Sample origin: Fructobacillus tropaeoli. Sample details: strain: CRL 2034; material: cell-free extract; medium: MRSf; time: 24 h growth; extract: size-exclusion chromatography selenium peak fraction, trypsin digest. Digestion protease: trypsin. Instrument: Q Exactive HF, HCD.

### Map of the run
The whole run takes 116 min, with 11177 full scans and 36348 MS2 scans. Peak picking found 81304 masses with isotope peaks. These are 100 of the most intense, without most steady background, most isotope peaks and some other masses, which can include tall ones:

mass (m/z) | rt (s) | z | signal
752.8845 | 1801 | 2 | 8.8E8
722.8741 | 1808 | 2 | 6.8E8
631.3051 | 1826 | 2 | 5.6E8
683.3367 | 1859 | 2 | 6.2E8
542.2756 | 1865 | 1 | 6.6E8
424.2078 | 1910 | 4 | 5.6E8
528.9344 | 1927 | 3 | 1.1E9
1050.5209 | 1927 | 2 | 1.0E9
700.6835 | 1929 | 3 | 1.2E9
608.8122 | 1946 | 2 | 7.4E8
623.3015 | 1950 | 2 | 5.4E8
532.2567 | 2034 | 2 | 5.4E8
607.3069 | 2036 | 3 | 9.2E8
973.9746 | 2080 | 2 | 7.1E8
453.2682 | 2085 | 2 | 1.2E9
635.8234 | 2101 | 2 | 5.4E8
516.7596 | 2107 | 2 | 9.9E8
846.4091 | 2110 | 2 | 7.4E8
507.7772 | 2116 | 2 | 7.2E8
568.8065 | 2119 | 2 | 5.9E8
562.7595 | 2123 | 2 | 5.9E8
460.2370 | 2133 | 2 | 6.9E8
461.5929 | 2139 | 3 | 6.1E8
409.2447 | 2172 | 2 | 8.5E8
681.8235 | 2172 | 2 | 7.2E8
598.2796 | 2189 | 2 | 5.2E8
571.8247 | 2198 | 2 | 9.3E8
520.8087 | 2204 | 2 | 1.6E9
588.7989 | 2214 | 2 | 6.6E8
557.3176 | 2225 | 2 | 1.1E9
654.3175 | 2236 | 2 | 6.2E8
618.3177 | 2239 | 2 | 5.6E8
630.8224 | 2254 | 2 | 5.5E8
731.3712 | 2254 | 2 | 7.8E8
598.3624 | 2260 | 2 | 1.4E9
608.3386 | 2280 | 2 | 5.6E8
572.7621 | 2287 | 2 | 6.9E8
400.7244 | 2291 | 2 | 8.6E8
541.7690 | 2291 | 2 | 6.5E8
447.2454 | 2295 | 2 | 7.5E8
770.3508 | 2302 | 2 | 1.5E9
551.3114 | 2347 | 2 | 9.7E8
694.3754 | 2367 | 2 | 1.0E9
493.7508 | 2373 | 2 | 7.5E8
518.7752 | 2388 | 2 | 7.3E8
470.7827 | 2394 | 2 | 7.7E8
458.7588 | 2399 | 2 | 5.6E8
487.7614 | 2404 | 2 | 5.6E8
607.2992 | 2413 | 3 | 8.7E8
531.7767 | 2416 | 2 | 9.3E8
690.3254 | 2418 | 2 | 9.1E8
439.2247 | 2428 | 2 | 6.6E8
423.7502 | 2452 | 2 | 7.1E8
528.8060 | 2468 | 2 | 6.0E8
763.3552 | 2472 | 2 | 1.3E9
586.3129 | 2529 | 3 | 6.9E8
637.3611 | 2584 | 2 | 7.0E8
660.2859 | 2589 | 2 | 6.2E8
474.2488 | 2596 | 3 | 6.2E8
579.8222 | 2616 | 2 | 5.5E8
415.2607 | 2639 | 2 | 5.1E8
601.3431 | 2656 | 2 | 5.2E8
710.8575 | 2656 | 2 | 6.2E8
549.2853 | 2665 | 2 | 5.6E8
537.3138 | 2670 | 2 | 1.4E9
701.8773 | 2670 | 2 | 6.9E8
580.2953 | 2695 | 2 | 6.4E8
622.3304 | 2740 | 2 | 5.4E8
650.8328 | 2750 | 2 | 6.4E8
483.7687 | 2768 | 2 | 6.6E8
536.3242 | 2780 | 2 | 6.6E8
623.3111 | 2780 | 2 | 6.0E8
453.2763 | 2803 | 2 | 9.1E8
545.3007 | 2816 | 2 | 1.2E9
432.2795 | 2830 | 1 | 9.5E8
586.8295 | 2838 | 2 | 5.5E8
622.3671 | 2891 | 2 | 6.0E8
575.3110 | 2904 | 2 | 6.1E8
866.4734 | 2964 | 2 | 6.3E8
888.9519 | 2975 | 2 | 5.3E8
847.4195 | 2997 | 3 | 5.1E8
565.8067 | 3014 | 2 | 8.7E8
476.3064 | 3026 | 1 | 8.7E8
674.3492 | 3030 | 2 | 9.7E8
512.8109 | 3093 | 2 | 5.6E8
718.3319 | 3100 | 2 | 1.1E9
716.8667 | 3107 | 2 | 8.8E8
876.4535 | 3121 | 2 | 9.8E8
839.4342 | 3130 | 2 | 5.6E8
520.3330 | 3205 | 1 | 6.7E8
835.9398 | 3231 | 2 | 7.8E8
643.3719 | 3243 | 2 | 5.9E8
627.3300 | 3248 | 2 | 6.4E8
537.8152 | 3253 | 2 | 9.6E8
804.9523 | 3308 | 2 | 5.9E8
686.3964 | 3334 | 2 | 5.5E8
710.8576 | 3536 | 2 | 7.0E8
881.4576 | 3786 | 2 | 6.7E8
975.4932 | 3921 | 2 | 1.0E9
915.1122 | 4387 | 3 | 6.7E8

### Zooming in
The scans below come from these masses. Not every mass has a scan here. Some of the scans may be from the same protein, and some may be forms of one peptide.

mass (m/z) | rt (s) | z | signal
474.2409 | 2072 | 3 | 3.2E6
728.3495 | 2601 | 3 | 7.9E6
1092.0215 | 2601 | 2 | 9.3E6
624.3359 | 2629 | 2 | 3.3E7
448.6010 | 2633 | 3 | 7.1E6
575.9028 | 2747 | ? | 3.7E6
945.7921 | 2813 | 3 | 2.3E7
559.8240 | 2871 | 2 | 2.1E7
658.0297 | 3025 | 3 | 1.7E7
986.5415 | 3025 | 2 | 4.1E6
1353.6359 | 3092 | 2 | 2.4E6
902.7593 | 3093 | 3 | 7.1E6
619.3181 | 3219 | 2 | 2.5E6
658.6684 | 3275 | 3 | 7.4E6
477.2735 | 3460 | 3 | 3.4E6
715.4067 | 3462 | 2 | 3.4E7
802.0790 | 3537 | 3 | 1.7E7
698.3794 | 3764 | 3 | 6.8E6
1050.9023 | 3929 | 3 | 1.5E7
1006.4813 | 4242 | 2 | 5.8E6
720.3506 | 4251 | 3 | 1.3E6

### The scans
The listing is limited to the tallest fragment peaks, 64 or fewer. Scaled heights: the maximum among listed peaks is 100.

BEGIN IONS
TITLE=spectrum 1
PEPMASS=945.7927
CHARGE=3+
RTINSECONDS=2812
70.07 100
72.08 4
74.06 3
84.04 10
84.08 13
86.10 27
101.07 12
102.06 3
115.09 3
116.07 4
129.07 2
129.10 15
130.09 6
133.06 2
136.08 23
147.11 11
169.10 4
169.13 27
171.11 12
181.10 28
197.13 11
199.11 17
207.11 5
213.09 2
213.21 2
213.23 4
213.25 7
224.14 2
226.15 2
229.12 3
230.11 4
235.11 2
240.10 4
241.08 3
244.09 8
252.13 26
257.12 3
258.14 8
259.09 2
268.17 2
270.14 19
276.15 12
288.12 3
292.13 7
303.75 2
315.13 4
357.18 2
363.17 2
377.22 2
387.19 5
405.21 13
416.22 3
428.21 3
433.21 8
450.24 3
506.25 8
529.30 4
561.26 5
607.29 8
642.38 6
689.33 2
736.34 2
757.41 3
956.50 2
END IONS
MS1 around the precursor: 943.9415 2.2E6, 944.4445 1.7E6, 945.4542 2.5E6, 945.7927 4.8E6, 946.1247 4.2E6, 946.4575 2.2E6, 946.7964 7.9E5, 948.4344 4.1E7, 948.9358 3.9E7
Peak assignments: [(147.11, "y1"), (74.06, "y1(2+)"), (276.15, "y2"), (506.25, "y4"), (607.29, "y5"), (736.34, "y6"), (416.22, "b4"), (529.30, "b5"), (642.38, "b6"), (757.41, "b7"), (956.50, "b9"), (129.10, "y1-H2O"), (130.09, "y1-NH3"), (258.14, "y2-H2O"), (387.19, "y3-H2O"), (169.10, "int(AP)"), (169.13, "int(PV-CO)"), (171.11, "int(PT-CO)"), (181.10, "int(PT-H2O)"), (197.13, "int(PV)"), (199.11, "int(PT)"), (207.11, "int(AY-CO)"), (229.12, "int(DL)"), (235.11, "int(AY)"), (241.08, "int(EE-H2O)"), (244.09, "int(DQ)"), (252.13, "int(PTA-H2O)"), (257.12, "int(QQ)"), (259.09, "int(EE)"), (268.17, "int(APV)"), (270.14, "int(PTA)"), (288.12, "int(TAD)"), (292.13, "int(YQ)"), (315.13, "int(DQA)"), (357.18, "int(LDQ)"), (363.17, "int(AYQ)"), (428.21, "int(LDQA)"), (433.21, "int(PTAY)"), (561.26, "int(PTAYQ)"), (689.33, "int(PTAYQQ)"), (70.07, "P immonium"), (72.08, "V immonium"), (84.04, "E-H2O immonium"), (84.08, "K-NH3 immonium"), (86.10, "L/I immonium"), (101.07, "Q immonium"), (102.06, "E immonium"), (136.08, "Y immonium")]
Interpretation: KTADLLDQAPVPTAYQQEEETTEEK picked at isotope +1
P(correct): 90%
Protein: GTPase Obg (obgE, A0A3F3H0I9)

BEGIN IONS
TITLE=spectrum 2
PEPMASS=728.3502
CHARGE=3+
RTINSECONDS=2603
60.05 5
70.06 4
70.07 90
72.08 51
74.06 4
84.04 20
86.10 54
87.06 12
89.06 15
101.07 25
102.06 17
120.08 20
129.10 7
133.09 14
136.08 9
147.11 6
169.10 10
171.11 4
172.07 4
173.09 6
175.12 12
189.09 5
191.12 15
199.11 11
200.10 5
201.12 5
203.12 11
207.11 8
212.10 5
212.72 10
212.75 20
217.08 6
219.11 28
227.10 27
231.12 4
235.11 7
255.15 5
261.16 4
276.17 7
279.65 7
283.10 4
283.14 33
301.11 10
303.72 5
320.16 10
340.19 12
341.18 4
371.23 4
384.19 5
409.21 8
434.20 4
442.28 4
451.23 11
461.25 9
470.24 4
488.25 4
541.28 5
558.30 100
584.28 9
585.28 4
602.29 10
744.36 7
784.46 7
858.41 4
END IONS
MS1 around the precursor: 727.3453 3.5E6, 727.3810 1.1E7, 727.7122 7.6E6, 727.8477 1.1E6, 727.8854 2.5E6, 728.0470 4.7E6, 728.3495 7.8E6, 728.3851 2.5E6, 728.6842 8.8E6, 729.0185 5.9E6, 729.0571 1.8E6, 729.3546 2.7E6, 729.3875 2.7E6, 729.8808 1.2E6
Peak assignments: [(175.12, "y1"), (276.17, "y2"), (461.25, "y4"), (558.30, "y5"), (279.65, "y5(2+)"), (744.36, "y7"), (858.41, "y8"), (219.11, "b2"), (320.16, "b3"), (488.25, "b5"), (602.29, "b6"), (541.28, "y5-NH3"), (470.24, "b5-H2O"), (584.28, "b6-H2O"), (191.12, "a2"), (169.10, "int(PA)"), (171.11, "int(TP-CO)"), (172.07, "int(NG)"), (173.09, "int(AT)"), (189.09, "int(SE-CO)"), (199.11, "int(TP)"), (201.12, "int(LS)"), (212.10, "int(NP)"), (217.08, "int(SE)"), (227.10, "int(PE)"), (283.10, "int(ENG-H2O)"), (283.14, "int(PAN)"), (301.11, "int(ENG)"), (340.19, "int(PEL)"), (341.18, "int(ATPA)"), (384.19, "int(TPAN)"), (451.23, "int(PANPA)"), (60.05, "S immonium"), (70.07, "P immonium"), (74.06, "T immonium"), (84.04, "E-H2O immonium"), (86.10, "L/I immonium"), (87.06, "N immonium"), (101.07, "Q immonium"), (102.06, "E immonium"), (120.08, "F immonium")]
Interpretation: FATPANPAPELSENGEPGQTR
P(correct): 99%
Protein: GTPase Obg (obgE, A0A3F3H0I9)

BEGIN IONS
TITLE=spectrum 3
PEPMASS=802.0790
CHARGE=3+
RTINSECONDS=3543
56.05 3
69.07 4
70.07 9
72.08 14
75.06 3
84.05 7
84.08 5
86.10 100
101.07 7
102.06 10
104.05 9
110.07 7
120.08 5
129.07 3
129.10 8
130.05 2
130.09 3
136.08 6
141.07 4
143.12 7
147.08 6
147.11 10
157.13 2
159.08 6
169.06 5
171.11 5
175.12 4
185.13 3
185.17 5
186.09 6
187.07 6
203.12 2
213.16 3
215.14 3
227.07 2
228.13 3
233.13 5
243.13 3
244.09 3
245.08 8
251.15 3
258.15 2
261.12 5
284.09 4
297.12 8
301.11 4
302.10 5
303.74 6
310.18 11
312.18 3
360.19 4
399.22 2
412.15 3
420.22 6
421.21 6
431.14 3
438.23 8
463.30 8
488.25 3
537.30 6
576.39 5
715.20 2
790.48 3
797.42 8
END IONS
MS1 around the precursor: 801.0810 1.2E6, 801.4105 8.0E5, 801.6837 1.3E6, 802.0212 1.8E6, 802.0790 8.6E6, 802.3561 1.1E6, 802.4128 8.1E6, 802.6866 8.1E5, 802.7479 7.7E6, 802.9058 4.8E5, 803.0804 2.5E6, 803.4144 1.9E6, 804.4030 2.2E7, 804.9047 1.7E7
Peak assignments: [(147.11, "y1"), (310.18, "y2"), (438.23, "y3"), (537.30, "y4"), (797.42, "y6"), (399.22, "y6(2+)"), (213.16, "b2"), (463.30, "b4"), (576.39, "b5"), (790.48, "b7"), (129.10, "y1-H2O"), (130.09, "y1-NH3"), (147.08, "y2-NH3(2+)"), (420.22, "y3-H2O"), (421.21, "y3-NH3"), (185.17, "a2"), (143.12, "int(GI-CO)"), (159.08, "int(EG-CO)"), (169.06, "int(EG-H2O)"), (171.11, "int(GI)"), (186.09, "int(GQ)"), (187.07, "int(EG)"), (215.14, "int(IE-CO)"), (228.13, "int(VQ)"), (233.13, "int(PY-CO)"), (243.13, "int(IE)"), (244.09, "int(QD)"), (251.15, "int(LH)"), (258.15, "int(SGI)"), (261.12, "int(PY)"), (301.11, "int(GQD)"), (360.19, "int(PYV)"), (488.25, "int(PYVQ)"), (70.07, "P immonium"), (72.08, "V immonium"), (84.05, "E-H2O immonium"), (84.08, "K-NH3 immonium"), (86.10, "L/I immonium"), (101.07, "Q immonium"), (102.06, "E immonium"), (104.05, "M immonium"), (110.07, "H immonium"), (136.08, "Y immonium")]
Interpretation: VILHLVDMSGIEGQDPYVQYK
P(correct): 90%
Protein: GTPase Obg (obgE, A0A3F3H0I9)

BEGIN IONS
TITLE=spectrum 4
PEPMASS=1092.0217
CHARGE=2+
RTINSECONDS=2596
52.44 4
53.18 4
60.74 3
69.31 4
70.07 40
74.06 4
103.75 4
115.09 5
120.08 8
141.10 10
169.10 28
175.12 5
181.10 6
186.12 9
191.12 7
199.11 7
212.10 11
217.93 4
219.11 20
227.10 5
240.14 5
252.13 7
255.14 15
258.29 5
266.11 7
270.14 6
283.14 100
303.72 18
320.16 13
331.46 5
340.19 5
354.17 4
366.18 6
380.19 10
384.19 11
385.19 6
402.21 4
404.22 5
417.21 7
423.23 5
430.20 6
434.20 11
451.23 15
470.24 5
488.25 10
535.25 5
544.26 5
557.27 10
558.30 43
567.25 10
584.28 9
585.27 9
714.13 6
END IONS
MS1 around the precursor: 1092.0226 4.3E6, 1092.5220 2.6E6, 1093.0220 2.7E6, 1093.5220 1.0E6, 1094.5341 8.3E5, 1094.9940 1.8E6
Same neutral mass as scan 2, in a different charge state and at about the same time. Shared peaks include that scan's b2, b3, b5, y1 and y5.
Peak assignments: [(175.12, "y1"), (404.22, "y3"), (558.30, "y5"), (219.11, "b2"), (320.16, "b3"), (417.21, "b4"), (488.25, "b5"), (470.24, "b5-H2O"), (584.28, "b6-H2O"), (585.27, "b6-NH3"), (191.12, "a2"), (252.13, "int(ATP-H2O)"), (270.14, "int(ATP)"), (283.14, "int(PAN)"), (340.19, "int(PEL)"), (380.19, "int(PANP)"), (384.19, "int(TPAN)"), (451.23, "int(PANPA)"), (70.07, "P immonium"), (74.06, "T immonium"), (120.08, "F immonium")]
Interpretation: FATPANPAPELSENGEPGQTR
P(correct): 90%
Protein: GTPase Obg (obgE, A0A3F3H0I9)

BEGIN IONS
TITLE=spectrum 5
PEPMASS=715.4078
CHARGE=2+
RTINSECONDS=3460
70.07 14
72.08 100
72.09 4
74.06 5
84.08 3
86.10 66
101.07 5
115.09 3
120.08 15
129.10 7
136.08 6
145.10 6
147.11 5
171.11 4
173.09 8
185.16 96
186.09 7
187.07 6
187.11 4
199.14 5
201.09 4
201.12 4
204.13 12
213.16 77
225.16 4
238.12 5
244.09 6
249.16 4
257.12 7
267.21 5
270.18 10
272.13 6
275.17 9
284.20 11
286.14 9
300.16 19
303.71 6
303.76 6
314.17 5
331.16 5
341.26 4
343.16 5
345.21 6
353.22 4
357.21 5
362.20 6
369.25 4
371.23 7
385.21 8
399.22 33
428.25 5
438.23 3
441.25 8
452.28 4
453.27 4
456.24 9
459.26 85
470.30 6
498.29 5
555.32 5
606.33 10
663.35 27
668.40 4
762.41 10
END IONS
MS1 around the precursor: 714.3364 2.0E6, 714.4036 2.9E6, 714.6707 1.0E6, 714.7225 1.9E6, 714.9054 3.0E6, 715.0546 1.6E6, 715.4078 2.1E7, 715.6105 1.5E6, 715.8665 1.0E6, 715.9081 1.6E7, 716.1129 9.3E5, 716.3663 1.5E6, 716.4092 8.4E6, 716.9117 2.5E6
Peak assignments: [(147.11, "y1"), (204.13, "y2"), (275.17, "y3"), (362.20, "y4"), (459.26, "y5"), (606.33, "y6"), (663.35, "y7"), (762.41, "y8"), (213.16, "b2"), (284.20, "b3"), (399.22, "b4"), (498.29, "b5"), (555.32, "b6"), (668.40, "b7"), (129.10, "y1-H2O"), (187.11, "y2-NH3"), (441.25, "y5-H2O"), (185.16, "a2"), (371.23, "a4"), (470.30, "a5"), (171.11, "int(GL)"), (187.07, "int(AD)"), (270.18, "int(VGL)"), (272.13, "int(DVG)"), (286.14, "int(ADV)"), (300.16, "int(LAD)"), (343.16, "int(ADVG)"), (369.25, "int(VGLV)"), (385.21, "int(DVGL)"), (70.07, "P immonium"), (72.08, "V immonium"), (84.08, "K-NH3 immonium"), (86.10, "L/I immonium"), (120.08, "F immonium")]
Interpretation: VLADVGLVGFPSAGK
P(correct): 99%
Protein: GTPase Obg (obgE, A0A3F3H0I9)

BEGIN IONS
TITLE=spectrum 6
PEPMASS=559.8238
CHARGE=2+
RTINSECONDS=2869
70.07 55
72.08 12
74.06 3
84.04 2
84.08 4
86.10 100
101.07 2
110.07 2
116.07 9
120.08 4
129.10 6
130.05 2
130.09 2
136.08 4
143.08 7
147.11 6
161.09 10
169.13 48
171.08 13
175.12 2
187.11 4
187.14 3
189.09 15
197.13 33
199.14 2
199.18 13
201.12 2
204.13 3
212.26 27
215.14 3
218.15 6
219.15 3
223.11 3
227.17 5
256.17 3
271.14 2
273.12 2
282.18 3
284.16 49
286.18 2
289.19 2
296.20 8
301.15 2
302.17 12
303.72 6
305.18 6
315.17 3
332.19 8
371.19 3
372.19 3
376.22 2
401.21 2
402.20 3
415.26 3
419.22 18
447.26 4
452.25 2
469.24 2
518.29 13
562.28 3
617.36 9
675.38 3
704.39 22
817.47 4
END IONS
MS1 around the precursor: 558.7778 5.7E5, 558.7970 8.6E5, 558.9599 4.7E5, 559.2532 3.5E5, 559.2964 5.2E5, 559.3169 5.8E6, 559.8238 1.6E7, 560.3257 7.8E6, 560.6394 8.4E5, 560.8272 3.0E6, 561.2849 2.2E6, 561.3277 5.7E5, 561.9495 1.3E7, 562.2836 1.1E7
Peak assignments: [(147.11, "y1"), (218.15, "y2"), (332.19, "y3"), (419.22, "y4"), (518.29, "y5"), (617.36, "y6"), (704.39, "y7"), (817.47, "y8"), (189.09, "b2"), (302.17, "b3"), (129.10, "y1-H2O"), (130.09, "y1-NH3"), (201.12, "y2-NH3"), (315.17, "y3-NH3"), (401.21, "y4-H2O"), (402.20, "y4-NH3"), (171.08, "b2-H2O"), (284.16, "b3-H2O"), (161.09, "a2"), (187.11, "int(SV)"), (187.14, "int(TL-CO)"), (197.13, "int(TL-H2O)"), (199.14, "int(VV)"), (199.18, "int(LL-CO)"), (215.14, "int(TL)"), (227.17, "int(LL)"), (273.12, "int(SNA)"), (286.18, "int(SVV)"), (301.15, "int(VSN)"), (372.19, "int(VSNA)"), (72.08, "V immonium"), (74.06, "T immonium"), (84.08, "K-NH3 immonium"), (86.10, "L/I immonium")]
Interpretation: STLLSVVSNAK
P(correct): 99%
Protein: GTPase Obg (obgE, A0A3F3H0I9)

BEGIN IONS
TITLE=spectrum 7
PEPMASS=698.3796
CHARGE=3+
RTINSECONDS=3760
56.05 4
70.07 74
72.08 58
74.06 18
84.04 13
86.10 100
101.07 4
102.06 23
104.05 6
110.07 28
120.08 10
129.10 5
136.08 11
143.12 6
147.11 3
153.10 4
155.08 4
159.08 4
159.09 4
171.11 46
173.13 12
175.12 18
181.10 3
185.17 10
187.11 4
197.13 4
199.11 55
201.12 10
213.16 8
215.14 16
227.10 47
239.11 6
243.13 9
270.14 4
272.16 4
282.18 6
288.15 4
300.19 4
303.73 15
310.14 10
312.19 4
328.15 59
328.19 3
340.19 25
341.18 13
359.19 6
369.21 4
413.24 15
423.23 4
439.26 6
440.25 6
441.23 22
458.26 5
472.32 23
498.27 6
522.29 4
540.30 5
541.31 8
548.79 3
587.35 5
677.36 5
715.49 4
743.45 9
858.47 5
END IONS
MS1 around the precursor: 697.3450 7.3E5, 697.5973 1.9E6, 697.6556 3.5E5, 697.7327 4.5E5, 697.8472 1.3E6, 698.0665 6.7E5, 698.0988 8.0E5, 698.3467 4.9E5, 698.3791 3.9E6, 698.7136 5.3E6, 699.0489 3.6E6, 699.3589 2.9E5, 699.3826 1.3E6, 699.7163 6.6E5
Peak assignments: [(175.12, "y1"), (472.32, "y4"), (587.35, "y5"), (743.45, "y7"), (858.47, "y8"), (498.27, "y9(2+)"), (548.79, "y10(2+)"), (677.36, "y13(2+)"), (199.11, "b2"), (328.15, "b3"), (441.23, "b4"), (540.30, "b5"), (181.10, "b2-H2O"), (310.14, "b3-H2O"), (423.23, "b4-H2O"), (522.29, "b5-H2O"), (74.06, "a1"), (171.11, "a2"), (413.24, "a4"), (159.08, "int(SA)"), (173.13, "int(SI-CO)"), (185.17, "int(IV-CO)"), (187.11, "int(VS)"), (201.12, "int(SI)"), (213.16, "int(IV)"), (215.14, "int(EI-CO)"), (227.10, "int(PE)"), (239.11, "int(TH)"), (243.13, "int(EI)"), (270.14, "int(SIS-H2O)"), (272.16, "int(ISA)"), (282.18, "int(IVS-H2O)"), (288.15, "int(SIS)"), (300.19, "int(IVS)"), (340.19, "int(PEI)"), (359.19, "int(SISA)"), (439.26, "int(PEIV)"), (70.07, "P immonium"), (72.08, "V immonium"), (84.04, "E-H2O immonium"), (86.10, "L/I immonium"), (102.06, "E immonium"), (110.07, "H immonium")]
Interpretation: TPEIVSISAVTHDGVDALLR
P(correct): 99%
Protein: GTPase Obg (obgE, A0A3F3H0I9)

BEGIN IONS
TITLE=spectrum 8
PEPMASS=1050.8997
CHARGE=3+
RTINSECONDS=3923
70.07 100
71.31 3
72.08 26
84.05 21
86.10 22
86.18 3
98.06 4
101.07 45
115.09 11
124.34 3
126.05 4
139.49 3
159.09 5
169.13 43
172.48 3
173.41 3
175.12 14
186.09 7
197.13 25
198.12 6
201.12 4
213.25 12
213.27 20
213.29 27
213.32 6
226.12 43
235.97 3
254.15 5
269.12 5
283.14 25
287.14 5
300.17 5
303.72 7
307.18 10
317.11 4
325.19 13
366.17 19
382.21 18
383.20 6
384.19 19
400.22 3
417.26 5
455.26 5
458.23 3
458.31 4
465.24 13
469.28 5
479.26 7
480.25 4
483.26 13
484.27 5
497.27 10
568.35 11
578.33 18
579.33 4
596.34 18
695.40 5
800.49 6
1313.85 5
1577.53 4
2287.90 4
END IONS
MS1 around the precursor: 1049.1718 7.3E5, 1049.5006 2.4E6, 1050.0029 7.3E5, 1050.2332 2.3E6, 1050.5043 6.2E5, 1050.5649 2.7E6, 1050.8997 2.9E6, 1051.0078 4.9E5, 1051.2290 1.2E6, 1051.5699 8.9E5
Peak assignments: [(175.12, "y1"), (458.31, "y4"), (800.49, "y7"), (197.13, "b2"), (325.19, "b3"), (382.21, "b4"), (483.26, "b5"), (596.34, "b6"), (695.40, "b7"), (307.18, "b3-H2O"), (465.24, "b5-H2O"), (578.33, "b6-H2O"), (579.33, "b6-NH3"), (169.13, "a2"), (455.26, "a5"), (568.35, "a6"), (186.09, "int(QG)"), (198.12, "int(PQ-CO)"), (201.12, "int(VT)"), (226.12, "int(PQ)"), (269.12, "int(QGT-H2O)"), (283.14, "int(PQG)"), (287.14, "int(QGT)"), (384.19, "int(PQGT)"), (400.22, "int(QGTI)"), (497.27, "int(PQGTI)"), (70.07, "P immonium"), (72.08, "V immonium"), (84.05, "E-H2O immonium"), (86.10, "L/I immonium"), (101.07, "Q immonium")]
Interpretation: VPQGTIVTDADTGEVLGDLVRPDQTLLVAR picked at isotope +2
P(correct): 90%
Protein: GTPase Obg (obgE, A0A3F3H0I9)

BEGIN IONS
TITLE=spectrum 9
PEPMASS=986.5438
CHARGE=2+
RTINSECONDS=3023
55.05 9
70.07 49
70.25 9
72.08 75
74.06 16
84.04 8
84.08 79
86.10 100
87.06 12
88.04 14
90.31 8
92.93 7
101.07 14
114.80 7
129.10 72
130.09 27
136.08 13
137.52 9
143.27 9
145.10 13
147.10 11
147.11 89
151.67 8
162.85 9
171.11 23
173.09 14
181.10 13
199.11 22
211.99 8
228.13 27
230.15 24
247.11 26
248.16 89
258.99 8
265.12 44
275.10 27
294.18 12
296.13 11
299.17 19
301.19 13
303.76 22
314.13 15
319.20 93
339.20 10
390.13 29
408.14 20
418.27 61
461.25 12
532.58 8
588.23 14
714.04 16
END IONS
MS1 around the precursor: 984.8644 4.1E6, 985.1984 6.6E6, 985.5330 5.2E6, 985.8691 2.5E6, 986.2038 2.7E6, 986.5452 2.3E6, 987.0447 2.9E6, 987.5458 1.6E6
Peak assignments: [(147.11, "y1"), (248.16, "y2"), (319.20, "y3"), (418.27, "y4"), (408.14, "b3"), (129.10, "y1-H2O"), (130.09, "y1-NH3"), (230.15, "y2-H2O"), (301.19, "y3-H2O"), (275.10, "b2-H2O"), (390.13, "b3-H2O"), (588.23, "b5-H2O"), (265.12, "a2"), (145.10, "int(AT-CO)"), (171.11, "int(VA)"), (173.09, "int(AT)"), (181.10, "int(PT-H2O)"), (199.11, "int(PT)"), (296.13, "int(DPT-H2O)"), (314.13, "int(DPT)"), (70.07, "P immonium"), (72.08, "V immonium"), (74.06, "T immonium"), (84.04, "E-H2O immonium"), (84.08, "K-NH3 immonium"), (86.10, "L/I immonium"), (88.04, "D immonium"), (101.07, "Q immonium"), (136.08, "Y immonium")]
Interpretation: EYDPTILERPQIVVATK
P(correct): 90%
Protein: GTPase Obg (obgE, A0A3F3H0I9)

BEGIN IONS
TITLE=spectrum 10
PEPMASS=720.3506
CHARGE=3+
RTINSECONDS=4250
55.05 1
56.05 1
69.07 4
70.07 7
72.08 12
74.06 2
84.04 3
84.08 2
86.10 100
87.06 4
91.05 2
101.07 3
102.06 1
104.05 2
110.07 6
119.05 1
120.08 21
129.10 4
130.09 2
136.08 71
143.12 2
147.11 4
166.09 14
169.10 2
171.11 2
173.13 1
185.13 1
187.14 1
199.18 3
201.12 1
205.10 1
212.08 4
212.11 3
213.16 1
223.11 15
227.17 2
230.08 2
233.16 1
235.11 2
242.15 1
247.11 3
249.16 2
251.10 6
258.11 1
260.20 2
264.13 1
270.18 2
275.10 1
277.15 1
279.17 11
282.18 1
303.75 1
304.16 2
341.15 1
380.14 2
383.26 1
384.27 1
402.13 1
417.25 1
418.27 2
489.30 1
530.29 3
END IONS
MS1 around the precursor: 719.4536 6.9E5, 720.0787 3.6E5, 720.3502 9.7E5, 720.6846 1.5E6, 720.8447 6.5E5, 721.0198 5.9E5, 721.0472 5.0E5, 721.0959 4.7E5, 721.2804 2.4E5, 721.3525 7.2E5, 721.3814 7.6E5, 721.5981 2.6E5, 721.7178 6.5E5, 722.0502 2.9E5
Peak assignments: none made
Interpretation: unidentified

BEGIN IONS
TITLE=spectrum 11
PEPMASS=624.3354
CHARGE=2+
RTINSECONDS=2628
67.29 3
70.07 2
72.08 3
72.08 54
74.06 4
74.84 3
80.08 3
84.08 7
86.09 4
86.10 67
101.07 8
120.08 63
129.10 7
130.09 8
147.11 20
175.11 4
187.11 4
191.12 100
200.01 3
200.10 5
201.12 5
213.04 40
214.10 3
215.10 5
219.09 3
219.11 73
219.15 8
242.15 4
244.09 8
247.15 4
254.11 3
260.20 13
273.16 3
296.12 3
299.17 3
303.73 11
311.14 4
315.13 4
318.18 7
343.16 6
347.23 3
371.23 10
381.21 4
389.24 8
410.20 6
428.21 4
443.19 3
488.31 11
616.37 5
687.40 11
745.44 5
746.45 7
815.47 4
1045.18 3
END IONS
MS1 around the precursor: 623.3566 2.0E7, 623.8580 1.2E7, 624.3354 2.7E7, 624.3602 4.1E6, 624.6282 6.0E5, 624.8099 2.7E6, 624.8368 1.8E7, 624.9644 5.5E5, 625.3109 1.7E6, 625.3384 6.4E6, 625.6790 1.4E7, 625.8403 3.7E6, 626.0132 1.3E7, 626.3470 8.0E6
Peak assignments: [(147.11, "y1"), (260.20, "y2"), (389.24, "y3"), (488.31, "y4"), (616.37, "y5"), (687.40, "y6"), (815.47, "y7"), (219.11, "b2"), (318.18, "b3"), (129.10, "y1-H2O"), (130.09, "y1-NH3"), (371.23, "y3-H2O"), (191.12, "a2"), (187.11, "int(VD-CO)"), (200.10, "int(QA)"), (215.10, "int(VD)"), (219.15, "int(FV-CO)"), (244.09, "int(DQ)"), (247.15, "int(FV)"), (299.17, "int(AQV)"), (315.13, "int(DQA)"), (343.16, "int(VDQ)"), (428.21, "int(AQVE)"), (443.19, "int(DQAQ)"), (72.08, "V immonium"), (84.08, "K-NH3 immonium"), (86.10, "L/I immonium"), (101.07, "Q immonium"), (120.08, "F immonium")]
Interpretation: AFVDQAQVELK
P(correct): 99%
Protein: GTPase Obg (obgE, A0A3F3H0I9)

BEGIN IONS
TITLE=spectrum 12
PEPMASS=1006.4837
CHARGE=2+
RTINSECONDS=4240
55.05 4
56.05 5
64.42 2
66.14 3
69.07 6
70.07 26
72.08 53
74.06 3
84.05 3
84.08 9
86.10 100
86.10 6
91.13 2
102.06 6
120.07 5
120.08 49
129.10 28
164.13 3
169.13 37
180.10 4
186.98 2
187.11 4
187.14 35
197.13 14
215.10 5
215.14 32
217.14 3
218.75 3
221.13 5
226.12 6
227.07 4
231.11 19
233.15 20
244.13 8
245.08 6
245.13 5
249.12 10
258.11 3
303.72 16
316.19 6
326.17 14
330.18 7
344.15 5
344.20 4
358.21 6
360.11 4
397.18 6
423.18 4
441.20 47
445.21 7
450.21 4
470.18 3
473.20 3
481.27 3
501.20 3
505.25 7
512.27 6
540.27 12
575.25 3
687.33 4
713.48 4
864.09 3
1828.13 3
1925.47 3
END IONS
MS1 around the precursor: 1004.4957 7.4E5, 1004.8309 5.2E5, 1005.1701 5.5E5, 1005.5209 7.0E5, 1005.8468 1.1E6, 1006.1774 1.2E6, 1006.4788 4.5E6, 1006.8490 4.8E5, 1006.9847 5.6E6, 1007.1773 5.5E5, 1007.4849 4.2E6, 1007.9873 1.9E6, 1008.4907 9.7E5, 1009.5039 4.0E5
Peak assignments: none made
Interpretation: unassigned

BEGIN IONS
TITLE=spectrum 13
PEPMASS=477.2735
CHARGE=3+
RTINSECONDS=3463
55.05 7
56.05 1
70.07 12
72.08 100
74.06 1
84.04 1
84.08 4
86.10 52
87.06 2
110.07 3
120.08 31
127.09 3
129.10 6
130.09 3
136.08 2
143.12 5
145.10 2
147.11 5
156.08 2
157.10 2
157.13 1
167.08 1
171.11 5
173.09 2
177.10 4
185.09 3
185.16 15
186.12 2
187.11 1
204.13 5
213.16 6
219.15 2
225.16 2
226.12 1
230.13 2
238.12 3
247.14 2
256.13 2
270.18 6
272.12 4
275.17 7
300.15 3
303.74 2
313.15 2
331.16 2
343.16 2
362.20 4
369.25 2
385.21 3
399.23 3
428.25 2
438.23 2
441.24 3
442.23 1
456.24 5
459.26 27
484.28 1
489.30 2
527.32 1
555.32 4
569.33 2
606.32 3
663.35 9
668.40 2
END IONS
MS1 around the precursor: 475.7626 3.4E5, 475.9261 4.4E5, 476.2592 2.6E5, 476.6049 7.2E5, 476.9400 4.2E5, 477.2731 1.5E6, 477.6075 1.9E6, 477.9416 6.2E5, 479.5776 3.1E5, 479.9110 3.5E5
The same neutral mass as scan 5, at another charge and at about the same time. The peaks in common include that scan's b7, y1, y2, y3, y4, y5, y6 and y7.
Peak assignments: [(147.11, "y1"), (74.06, "y1(2+)"), (204.13, "y2"), (275.17, "y3"), (362.20, "y4"), (459.26, "y5"), (230.13, "y5(2+)"), (606.32, "y6"), (663.35, "y7"), (213.16, "b2"), (399.23, "b4"), (555.32, "b6"), (668.40, "b7"), (129.10, "y1-H2O"), (130.09, "y1-NH3"), (186.12, "y2-H2O"), (187.11, "y2-NH3"), (173.09, "y4-NH3(2+)"), (441.24, "y5-H2O"), (442.23, "y5-NH3"), (185.16, "a2"), (143.12, "int(GL-CO)"), (157.10, "int(VG)"), (167.08, "int(PS-H2O)"), (171.11, "int(GL)"), (185.09, "int(PS)"), (238.12, "int(PSA-H2O)"), (256.13, "int(PSA)"), (270.18, "int(VGL)"), (272.12, "int(DVG)"), (300.15, "int(LAD)"), (313.15, "int(PSAG)"), (343.16, "int(ADVG)"), (369.25, "int(VGLV)"), (385.21, "int(DVGL)"), (70.07, "P immonium"), (72.08, "V immonium"), (84.08, "K-NH3 immonium"), (86.10, "L/I immonium"), (120.08, "F immonium")]
Interpretation: VLADVGLVGFPSAGK
P(correct): 99%
Protein: GTPase Obg (obgE, A0A3F3H0I9)

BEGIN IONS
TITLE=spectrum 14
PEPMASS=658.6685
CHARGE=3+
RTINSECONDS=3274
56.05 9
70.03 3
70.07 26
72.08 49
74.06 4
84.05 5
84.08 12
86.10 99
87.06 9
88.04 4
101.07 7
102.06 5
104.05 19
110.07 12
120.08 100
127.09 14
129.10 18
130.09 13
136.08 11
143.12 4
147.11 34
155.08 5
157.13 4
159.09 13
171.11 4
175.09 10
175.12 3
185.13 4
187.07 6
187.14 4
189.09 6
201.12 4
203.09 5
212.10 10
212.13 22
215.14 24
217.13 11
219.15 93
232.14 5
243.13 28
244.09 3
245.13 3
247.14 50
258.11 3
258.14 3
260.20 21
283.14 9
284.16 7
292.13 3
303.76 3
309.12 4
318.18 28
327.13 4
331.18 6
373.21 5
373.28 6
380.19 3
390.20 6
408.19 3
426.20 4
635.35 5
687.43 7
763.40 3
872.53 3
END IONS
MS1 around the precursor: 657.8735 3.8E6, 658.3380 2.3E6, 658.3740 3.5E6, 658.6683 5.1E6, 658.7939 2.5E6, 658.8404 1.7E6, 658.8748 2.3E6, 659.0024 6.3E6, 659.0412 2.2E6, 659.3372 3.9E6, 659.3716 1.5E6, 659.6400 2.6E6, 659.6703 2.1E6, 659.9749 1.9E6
Peak assignments: [(147.11, "y1"), (74.06, "y1(2+)"), (260.20, "y2"), (373.28, "y3"), (187.14, "y3(2+)"), (247.14, "b2"), (318.18, "b3"), (129.10, "y1-H2O"), (130.09, "y1-NH3"), (219.15, "a2"), (127.09, "int(GP-CO)"), (143.12, "int(VA-CO)"), (155.08, "int(GP)"), (171.11, "int(VA)"), (175.09, "int(AM-CO)"), (201.12, "int(SI)"), (203.09, "int(AM)"), (212.10, "int(GGP)"), (217.13, "int(PF-CO)"), (245.13, "int(PF)"), (258.14, "int(GSI)"), (70.07, "P immonium"), (72.08, "V immonium"), (84.08, "K-NH3 immonium"), (86.10, "L/I immonium"), (88.04, "D immonium"), (104.05, "M immonium"), (110.07, "H immonium"), (120.08, "F immonium")]
Interpretation: FVAMGGPFGGDGGHGGSIILK
P(correct): 90%
Protein: GTPase Obg (obgE, A0A3F3H0I9)

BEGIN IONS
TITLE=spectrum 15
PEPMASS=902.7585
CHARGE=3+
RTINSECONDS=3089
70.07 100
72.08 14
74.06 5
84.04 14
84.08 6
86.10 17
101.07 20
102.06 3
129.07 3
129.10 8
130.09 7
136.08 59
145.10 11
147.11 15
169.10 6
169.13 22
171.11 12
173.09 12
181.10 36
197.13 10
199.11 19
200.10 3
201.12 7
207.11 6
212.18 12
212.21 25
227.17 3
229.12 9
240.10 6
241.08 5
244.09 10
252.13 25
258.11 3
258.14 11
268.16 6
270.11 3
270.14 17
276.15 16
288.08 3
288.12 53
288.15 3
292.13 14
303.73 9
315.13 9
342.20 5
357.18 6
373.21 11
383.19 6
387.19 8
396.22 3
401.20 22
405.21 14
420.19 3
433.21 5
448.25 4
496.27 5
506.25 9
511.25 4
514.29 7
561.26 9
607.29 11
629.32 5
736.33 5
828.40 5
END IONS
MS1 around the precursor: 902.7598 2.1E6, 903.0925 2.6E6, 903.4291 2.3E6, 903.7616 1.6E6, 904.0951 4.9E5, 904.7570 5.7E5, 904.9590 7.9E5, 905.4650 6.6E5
Peak assignments: [(147.11, "y1"), (74.06, "y1(2+)"), (276.15, "y2"), (506.25, "y4"), (607.29, "y5"), (736.33, "y6"), (173.09, "b2"), (288.12, "b3"), (401.20, "b4"), (514.29, "b5"), (629.32, "b6"), (828.40, "b8"), (129.10, "y1-H2O"), (130.09, "y1-NH3"), (258.14, "y2-H2O"), (387.19, "y3-H2O"), (270.11, "b3-H2O"), (383.19, "b4-H2O"), (496.27, "b5-H2O"), (145.10, "a2"), (373.21, "a4"), (169.10, "int(AP)"), (169.13, "int(PV-CO)"), (171.11, "int(PT-CO)"), (181.10, "int(PT-H2O)"), (197.13, "int(PV)"), (199.11, "int(PT)"), (200.10, "int(QA)"), (201.12, "int(DL-CO)"), (227.17, "int(LL)"), (229.12, "int(DL)"), (240.10, "int(QE-H2O)"), (244.09, "int(DQ)"), (252.13, "int(PTA-H2O)"), (258.11, "int(QE)"), (268.16, "int(APV)"), (270.14, "int(PTA)"), (292.13, "int(YQ)"), (315.13, "int(DQA)"), (342.20, "int(DLL)"), (357.18, "int(LDQ)"), (396.22, "int(QAPV)"), (420.19, "int(YQQ)"), (433.21, "int(PTAY)"), (561.26, "int(PTAYQ)"), (70.07, "P immonium"), (72.08, "V immonium"), (84.04, "E-H2O immonium"), (84.08, "K-NH3 immonium"), (86.10, "L/I immonium"), (101.07, "Q immonium"), (102.06, "E immonium"), (136.08, "Y immonium")]
Interpretation: TADLLDQAPVPTAYQQEEETTEEK
P(correct): 90%
Protein: GTPase Obg (obgE, A0A3F3H0I9)

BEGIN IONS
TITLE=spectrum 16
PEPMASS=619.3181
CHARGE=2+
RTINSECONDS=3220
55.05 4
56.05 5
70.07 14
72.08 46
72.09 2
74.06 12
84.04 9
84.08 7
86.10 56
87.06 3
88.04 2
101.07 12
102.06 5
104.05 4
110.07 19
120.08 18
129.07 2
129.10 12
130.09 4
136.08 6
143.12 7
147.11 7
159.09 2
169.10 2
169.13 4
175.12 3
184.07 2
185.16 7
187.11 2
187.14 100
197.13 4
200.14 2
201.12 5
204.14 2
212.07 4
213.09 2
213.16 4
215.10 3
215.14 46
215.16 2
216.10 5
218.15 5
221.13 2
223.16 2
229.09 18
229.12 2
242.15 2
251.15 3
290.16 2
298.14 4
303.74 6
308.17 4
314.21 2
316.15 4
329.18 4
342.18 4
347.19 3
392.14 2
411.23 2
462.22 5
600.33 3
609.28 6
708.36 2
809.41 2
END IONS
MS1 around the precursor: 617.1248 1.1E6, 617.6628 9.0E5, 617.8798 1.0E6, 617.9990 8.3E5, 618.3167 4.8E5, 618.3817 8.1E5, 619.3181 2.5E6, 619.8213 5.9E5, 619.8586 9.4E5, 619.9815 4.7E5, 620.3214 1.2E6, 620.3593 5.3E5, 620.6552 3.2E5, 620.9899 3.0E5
Peak assignments: [(147.11, "y1"), (218.15, "y2"), (347.19, "y3"), (462.22, "y4"), (609.28, "y5"), (708.36, "y6"), (809.41, "y7"), (215.14, "b2"), (314.21, "b3"), (129.10, "y1-H2O"), (130.09, "y1-NH3"), (200.14, "y2-H2O"), (201.12, "y2-NH3"), (329.18, "y3-H2O"), (197.13, "b2-H2O"), (411.23, "b4-H2O"), (74.06, "a1"), (187.14, "a2"), (185.16, "int(LV-CO)"), (187.11, "int(VD-CO)"), (213.16, "int(LV)"), (215.10, "int(VD)"), (298.14, "int(VDT-H2O)"), (316.15, "int(VDT)"), (392.14, "int(FDE)"), (72.08, "V immonium"), (84.04, "E-H2O immonium"), (84.08, "K-NH3 immonium"), (86.10, "L/I immonium"), (88.04, "D immonium"), (102.06, "E immonium"), (120.08, "F immonium")]
Interpretation: TLVDTVFDEAK
P(correct): 99%
Protein: Single-stranded-DNA-specific exonuclease RecJ (R53137_KAKDMLNK_00295, A0ABN9YNQ3)

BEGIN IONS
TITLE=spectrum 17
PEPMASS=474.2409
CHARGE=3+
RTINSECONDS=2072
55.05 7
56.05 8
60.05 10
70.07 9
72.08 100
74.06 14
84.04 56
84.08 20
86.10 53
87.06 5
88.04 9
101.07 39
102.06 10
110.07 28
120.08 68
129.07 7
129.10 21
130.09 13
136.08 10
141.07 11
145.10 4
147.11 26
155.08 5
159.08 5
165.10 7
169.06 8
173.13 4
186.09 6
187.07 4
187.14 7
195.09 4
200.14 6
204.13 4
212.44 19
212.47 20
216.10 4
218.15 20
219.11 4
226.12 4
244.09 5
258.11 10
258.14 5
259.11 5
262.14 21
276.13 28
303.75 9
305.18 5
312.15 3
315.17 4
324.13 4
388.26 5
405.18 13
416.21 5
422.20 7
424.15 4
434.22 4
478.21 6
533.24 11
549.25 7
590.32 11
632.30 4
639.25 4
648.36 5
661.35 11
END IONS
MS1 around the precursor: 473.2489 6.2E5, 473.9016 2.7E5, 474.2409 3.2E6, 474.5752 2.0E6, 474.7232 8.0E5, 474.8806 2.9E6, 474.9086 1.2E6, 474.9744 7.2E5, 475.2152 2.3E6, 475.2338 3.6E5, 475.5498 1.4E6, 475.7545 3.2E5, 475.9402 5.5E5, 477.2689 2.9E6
Peak assignments: [(147.11, "y1"), (74.06, "y1(2+)"), (218.15, "y2"), (388.26, "y4"), (590.32, "y6"), (661.35, "y7"), (276.13, "b2"), (405.18, "b3"), (533.24, "b4"), (632.30, "b5"), (129.10, "y1-H2O"), (130.09, "y1-NH3"), (200.14, "y2-H2O"), (259.11, "b2-NH3"), (159.08, "int(AD-CO)"), (187.07, "int(AD)"), (258.11, "int(QE)"), (258.14, "int(SGL)"), (60.05, "S immonium"), (72.08, "V immonium"), (84.04, "E-H2O immonium"), (84.08, "K-NH3 immonium"), (86.10, "L/I immonium"), (88.04, "D immonium"), (101.07, "Q immonium"), (102.06, "E immonium"), (120.08, "F immonium")]
Interpretation: FQEQVQADSGLAK
P(correct): 99%
Protein: GTPase Obg (obgE, A0A3F3H0I9)

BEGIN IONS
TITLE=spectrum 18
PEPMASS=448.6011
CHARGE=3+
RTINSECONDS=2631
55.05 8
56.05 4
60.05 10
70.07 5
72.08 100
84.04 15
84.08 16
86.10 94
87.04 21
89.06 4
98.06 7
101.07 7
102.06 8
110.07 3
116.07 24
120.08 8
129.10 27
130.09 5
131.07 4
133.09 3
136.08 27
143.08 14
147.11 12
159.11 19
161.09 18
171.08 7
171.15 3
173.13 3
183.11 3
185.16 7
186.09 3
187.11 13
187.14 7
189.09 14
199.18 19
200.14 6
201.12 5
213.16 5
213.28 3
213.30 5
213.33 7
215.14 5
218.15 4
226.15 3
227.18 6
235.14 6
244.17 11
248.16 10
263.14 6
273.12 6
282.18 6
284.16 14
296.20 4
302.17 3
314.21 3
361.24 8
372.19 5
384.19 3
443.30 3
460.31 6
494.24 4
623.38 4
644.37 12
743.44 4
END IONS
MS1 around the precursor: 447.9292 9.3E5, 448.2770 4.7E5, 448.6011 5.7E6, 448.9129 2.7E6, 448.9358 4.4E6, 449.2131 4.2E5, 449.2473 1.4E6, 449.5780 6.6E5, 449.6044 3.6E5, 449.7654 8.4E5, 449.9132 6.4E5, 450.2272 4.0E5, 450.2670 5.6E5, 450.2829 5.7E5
Against scan 6, the neutral mass is about 225.15 Da heavier. The peaks in common include scan 6's b2, b3 and y1. Shifted by that mass: scan 6's y2 to 443.30 (y4 here), y4 to 644.37 (y6 here), y5 to 743.44 (y7 here).
Peak assignments: [(147.11, "y1"), (244.17, "y2"), (443.30, "y4"), (644.37, "y6"), (743.44, "y7"), (189.09, "b2"), (302.17, "b3"), (129.10, "y1-H2O"), (130.09, "y1-NH3"), (226.15, "y2-H2O"), (171.08, "b2-H2O"), (284.16, "b3-H2O"), (60.05, "a1"), (161.09, "a2"), (159.11, "int(SV-CO)"), (173.13, "int(LS-CO)"), (183.11, "int(LS-H2O)"), (186.09, "int(NA)"), (187.11, "int(SV)"), (187.14, "int(TL-CO)"), (199.18, "int(LL-CO)"), (200.14, "int(AK)"), (201.12, "int(LS)"), (215.14, "int(TL)"), (227.18, "int(LL)"), (273.12, "int(SNA)"), (296.20, "int(LLS-H2O)"), (314.21, "int(LLS)"), (372.19, "int(VSNA)"), (70.07, "P immonium"), (72.08, "V immonium"), (84.08, "K-NH3 immonium"), (86.10, "L/I immonium")]
Interpretation: STLLSVVSNAKPK
P(correct): 99%
Protein: GTPase Obg (obgE, A0A3F3H0I9)
Probable co-eluting peptide: KFM[+15.9949]AEVYVLTK [z=3] - y2 248.16, y3 361.24, y4 460.31, b4 494.24, y5 623.38

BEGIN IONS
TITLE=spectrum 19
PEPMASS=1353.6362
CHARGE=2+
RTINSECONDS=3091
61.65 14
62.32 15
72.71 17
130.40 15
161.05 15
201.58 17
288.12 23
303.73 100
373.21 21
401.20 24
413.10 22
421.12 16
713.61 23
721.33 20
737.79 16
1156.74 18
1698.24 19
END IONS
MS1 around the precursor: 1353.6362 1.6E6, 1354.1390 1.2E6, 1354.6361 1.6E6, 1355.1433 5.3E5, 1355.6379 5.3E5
Peak assignments: [(288.12, "b3"), (401.20, "b4"), (373.21, "a4")]
Interpretation: TADLLDQAPVPTAYQQEEETTEEK
P(correct): 60%
Next best: anything else - 40%
Protein: GTPase Obg (obgE, A0A3F3H0I9), if the peptide is right

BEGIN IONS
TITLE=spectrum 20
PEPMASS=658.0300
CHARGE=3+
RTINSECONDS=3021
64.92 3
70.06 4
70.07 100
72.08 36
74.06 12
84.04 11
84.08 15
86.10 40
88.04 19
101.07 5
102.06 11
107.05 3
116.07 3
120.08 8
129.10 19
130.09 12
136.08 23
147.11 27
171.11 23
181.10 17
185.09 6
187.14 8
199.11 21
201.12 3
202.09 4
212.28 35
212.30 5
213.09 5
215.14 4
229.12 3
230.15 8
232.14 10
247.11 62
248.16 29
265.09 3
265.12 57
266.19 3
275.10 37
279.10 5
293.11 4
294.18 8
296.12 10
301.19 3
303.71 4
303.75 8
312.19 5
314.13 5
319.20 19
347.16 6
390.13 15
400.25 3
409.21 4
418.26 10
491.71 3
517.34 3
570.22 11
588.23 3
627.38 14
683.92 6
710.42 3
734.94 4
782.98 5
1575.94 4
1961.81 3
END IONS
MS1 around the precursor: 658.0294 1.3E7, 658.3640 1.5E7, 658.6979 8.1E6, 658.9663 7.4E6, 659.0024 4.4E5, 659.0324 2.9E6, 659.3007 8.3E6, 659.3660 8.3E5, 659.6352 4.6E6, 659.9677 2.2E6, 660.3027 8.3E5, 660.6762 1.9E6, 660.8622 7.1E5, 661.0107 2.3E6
Same neutral mass as scan 9, at another charge and at about the same time. Recurring here: that scan's y1, y2, y3 and y4.
Peak assignments: [(147.11, "y1"), (74.06, "y1(2+)"), (248.16, "y2"), (319.20, "y3"), (418.26, "y4"), (517.34, "y5"), (627.38, "y11(2+)"), (683.92, "y12(2+)"), (782.98, "y14(2+)"), (293.11, "b2"), (129.10, "y1-H2O"), (130.09, "y1-NH3"), (230.15, "y2-H2O"), (116.07, "y2-NH3(2+)"), (301.19, "y3-H2O"), (400.25, "y4-H2O"), (201.12, "y4-NH3(2+)"), (275.10, "b2-H2O"), (390.13, "b3-H2O"), (588.23, "b5-H2O"), (102.06, "a1"), (265.12, "a2"), (171.11, "int(VA)"), (181.10, "int(PT-H2O)"), (185.09, "int(DP-CO)"), (187.14, "int(TI-CO)"), (199.11, "int(PT)"), (213.09, "int(DP)"), (215.14, "int(TI)"), (279.10, "int(YD)"), (294.18, "int(PTI-H2O)"), (296.12, "int(DPT-H2O)"), (312.19, "int(PTI)"), (314.13, "int(DPT)"), (710.42, "int(PTILER)"), (70.07, "P immonium"), (72.08, "V immonium"), (84.04, "E-H2O immonium"), (84.08, "K-NH3 immonium"), (86.10, "L/I immonium"), (88.04, "D immonium"), (101.07, "Q immonium"), (136.08, "Y immonium")]
Interpretation: EYDPTILERPQIVVATK
P(correct): 99%
Protein: GTPase Obg (obgE, A0A3F3H0I9)

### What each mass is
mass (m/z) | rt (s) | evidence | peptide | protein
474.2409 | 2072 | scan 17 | FQEQVQADSGLAK | obgE
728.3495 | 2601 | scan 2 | FATPANPAPELSENGEPGQTR | obgE
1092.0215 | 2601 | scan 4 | FATPANPAPELSENGEPGQTR | obgE
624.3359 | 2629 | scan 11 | AFVDQAQVELK | obgE
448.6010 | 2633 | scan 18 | STLLSVVSNAKPK | obgE
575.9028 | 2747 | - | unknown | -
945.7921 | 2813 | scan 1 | KTADLLDQAPVPTAYQQEEETTEEK picked at isotope +1 | obgE
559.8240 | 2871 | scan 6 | STLLSVVSNAK | obgE
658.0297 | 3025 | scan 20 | EYDPTILERPQIVVATK | obgE
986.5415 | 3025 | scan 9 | EYDPTILERPQIVVATK | obgE
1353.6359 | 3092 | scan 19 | TADLLDQAPVPTAYQQEEETTEEK (uncertain) | obgE, if the peptide is right
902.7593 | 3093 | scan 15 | TADLLDQAPVPTAYQQEEETTEEK | obgE
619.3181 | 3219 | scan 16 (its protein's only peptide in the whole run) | TLVDTVFDEAK | Single-stranded-DNA-specific exonuclease RecJ (A0ABN9YNQ3) (rests on one peptide)
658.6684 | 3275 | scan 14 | FVAMGGPFGGDGGHGGSIILK | obgE
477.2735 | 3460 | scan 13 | VLADVGLVGFPSAGK | obgE
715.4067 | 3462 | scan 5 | VLADVGLVGFPSAGK | obgE
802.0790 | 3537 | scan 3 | VILHLVDMSGIEGQDPYVQYK | obgE
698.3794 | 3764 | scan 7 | TPEIVSISAVTHDGVDALLR | obgE
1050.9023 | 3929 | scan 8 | VPQGTIVTDADTGEVLGDLVRPDQTLLVAR picked at isotope +2 | obgE
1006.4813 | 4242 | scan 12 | unknown | -
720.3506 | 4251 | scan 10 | unknown | -

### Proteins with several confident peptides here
- Scans 1, 2, 3, 4, 5, 6, 7, 8, 9, 11, 13, 14, 15, 17, 18 and 20: 13 peptides of GTPase Obg (obgE, A0A3F3H0I9). These scans cover residues 2-12, 28-48, 90-119, 130-150, 158-185, 240-260, 268-284 and 297-354 of its 438 residues. Scan 19 may belong here too.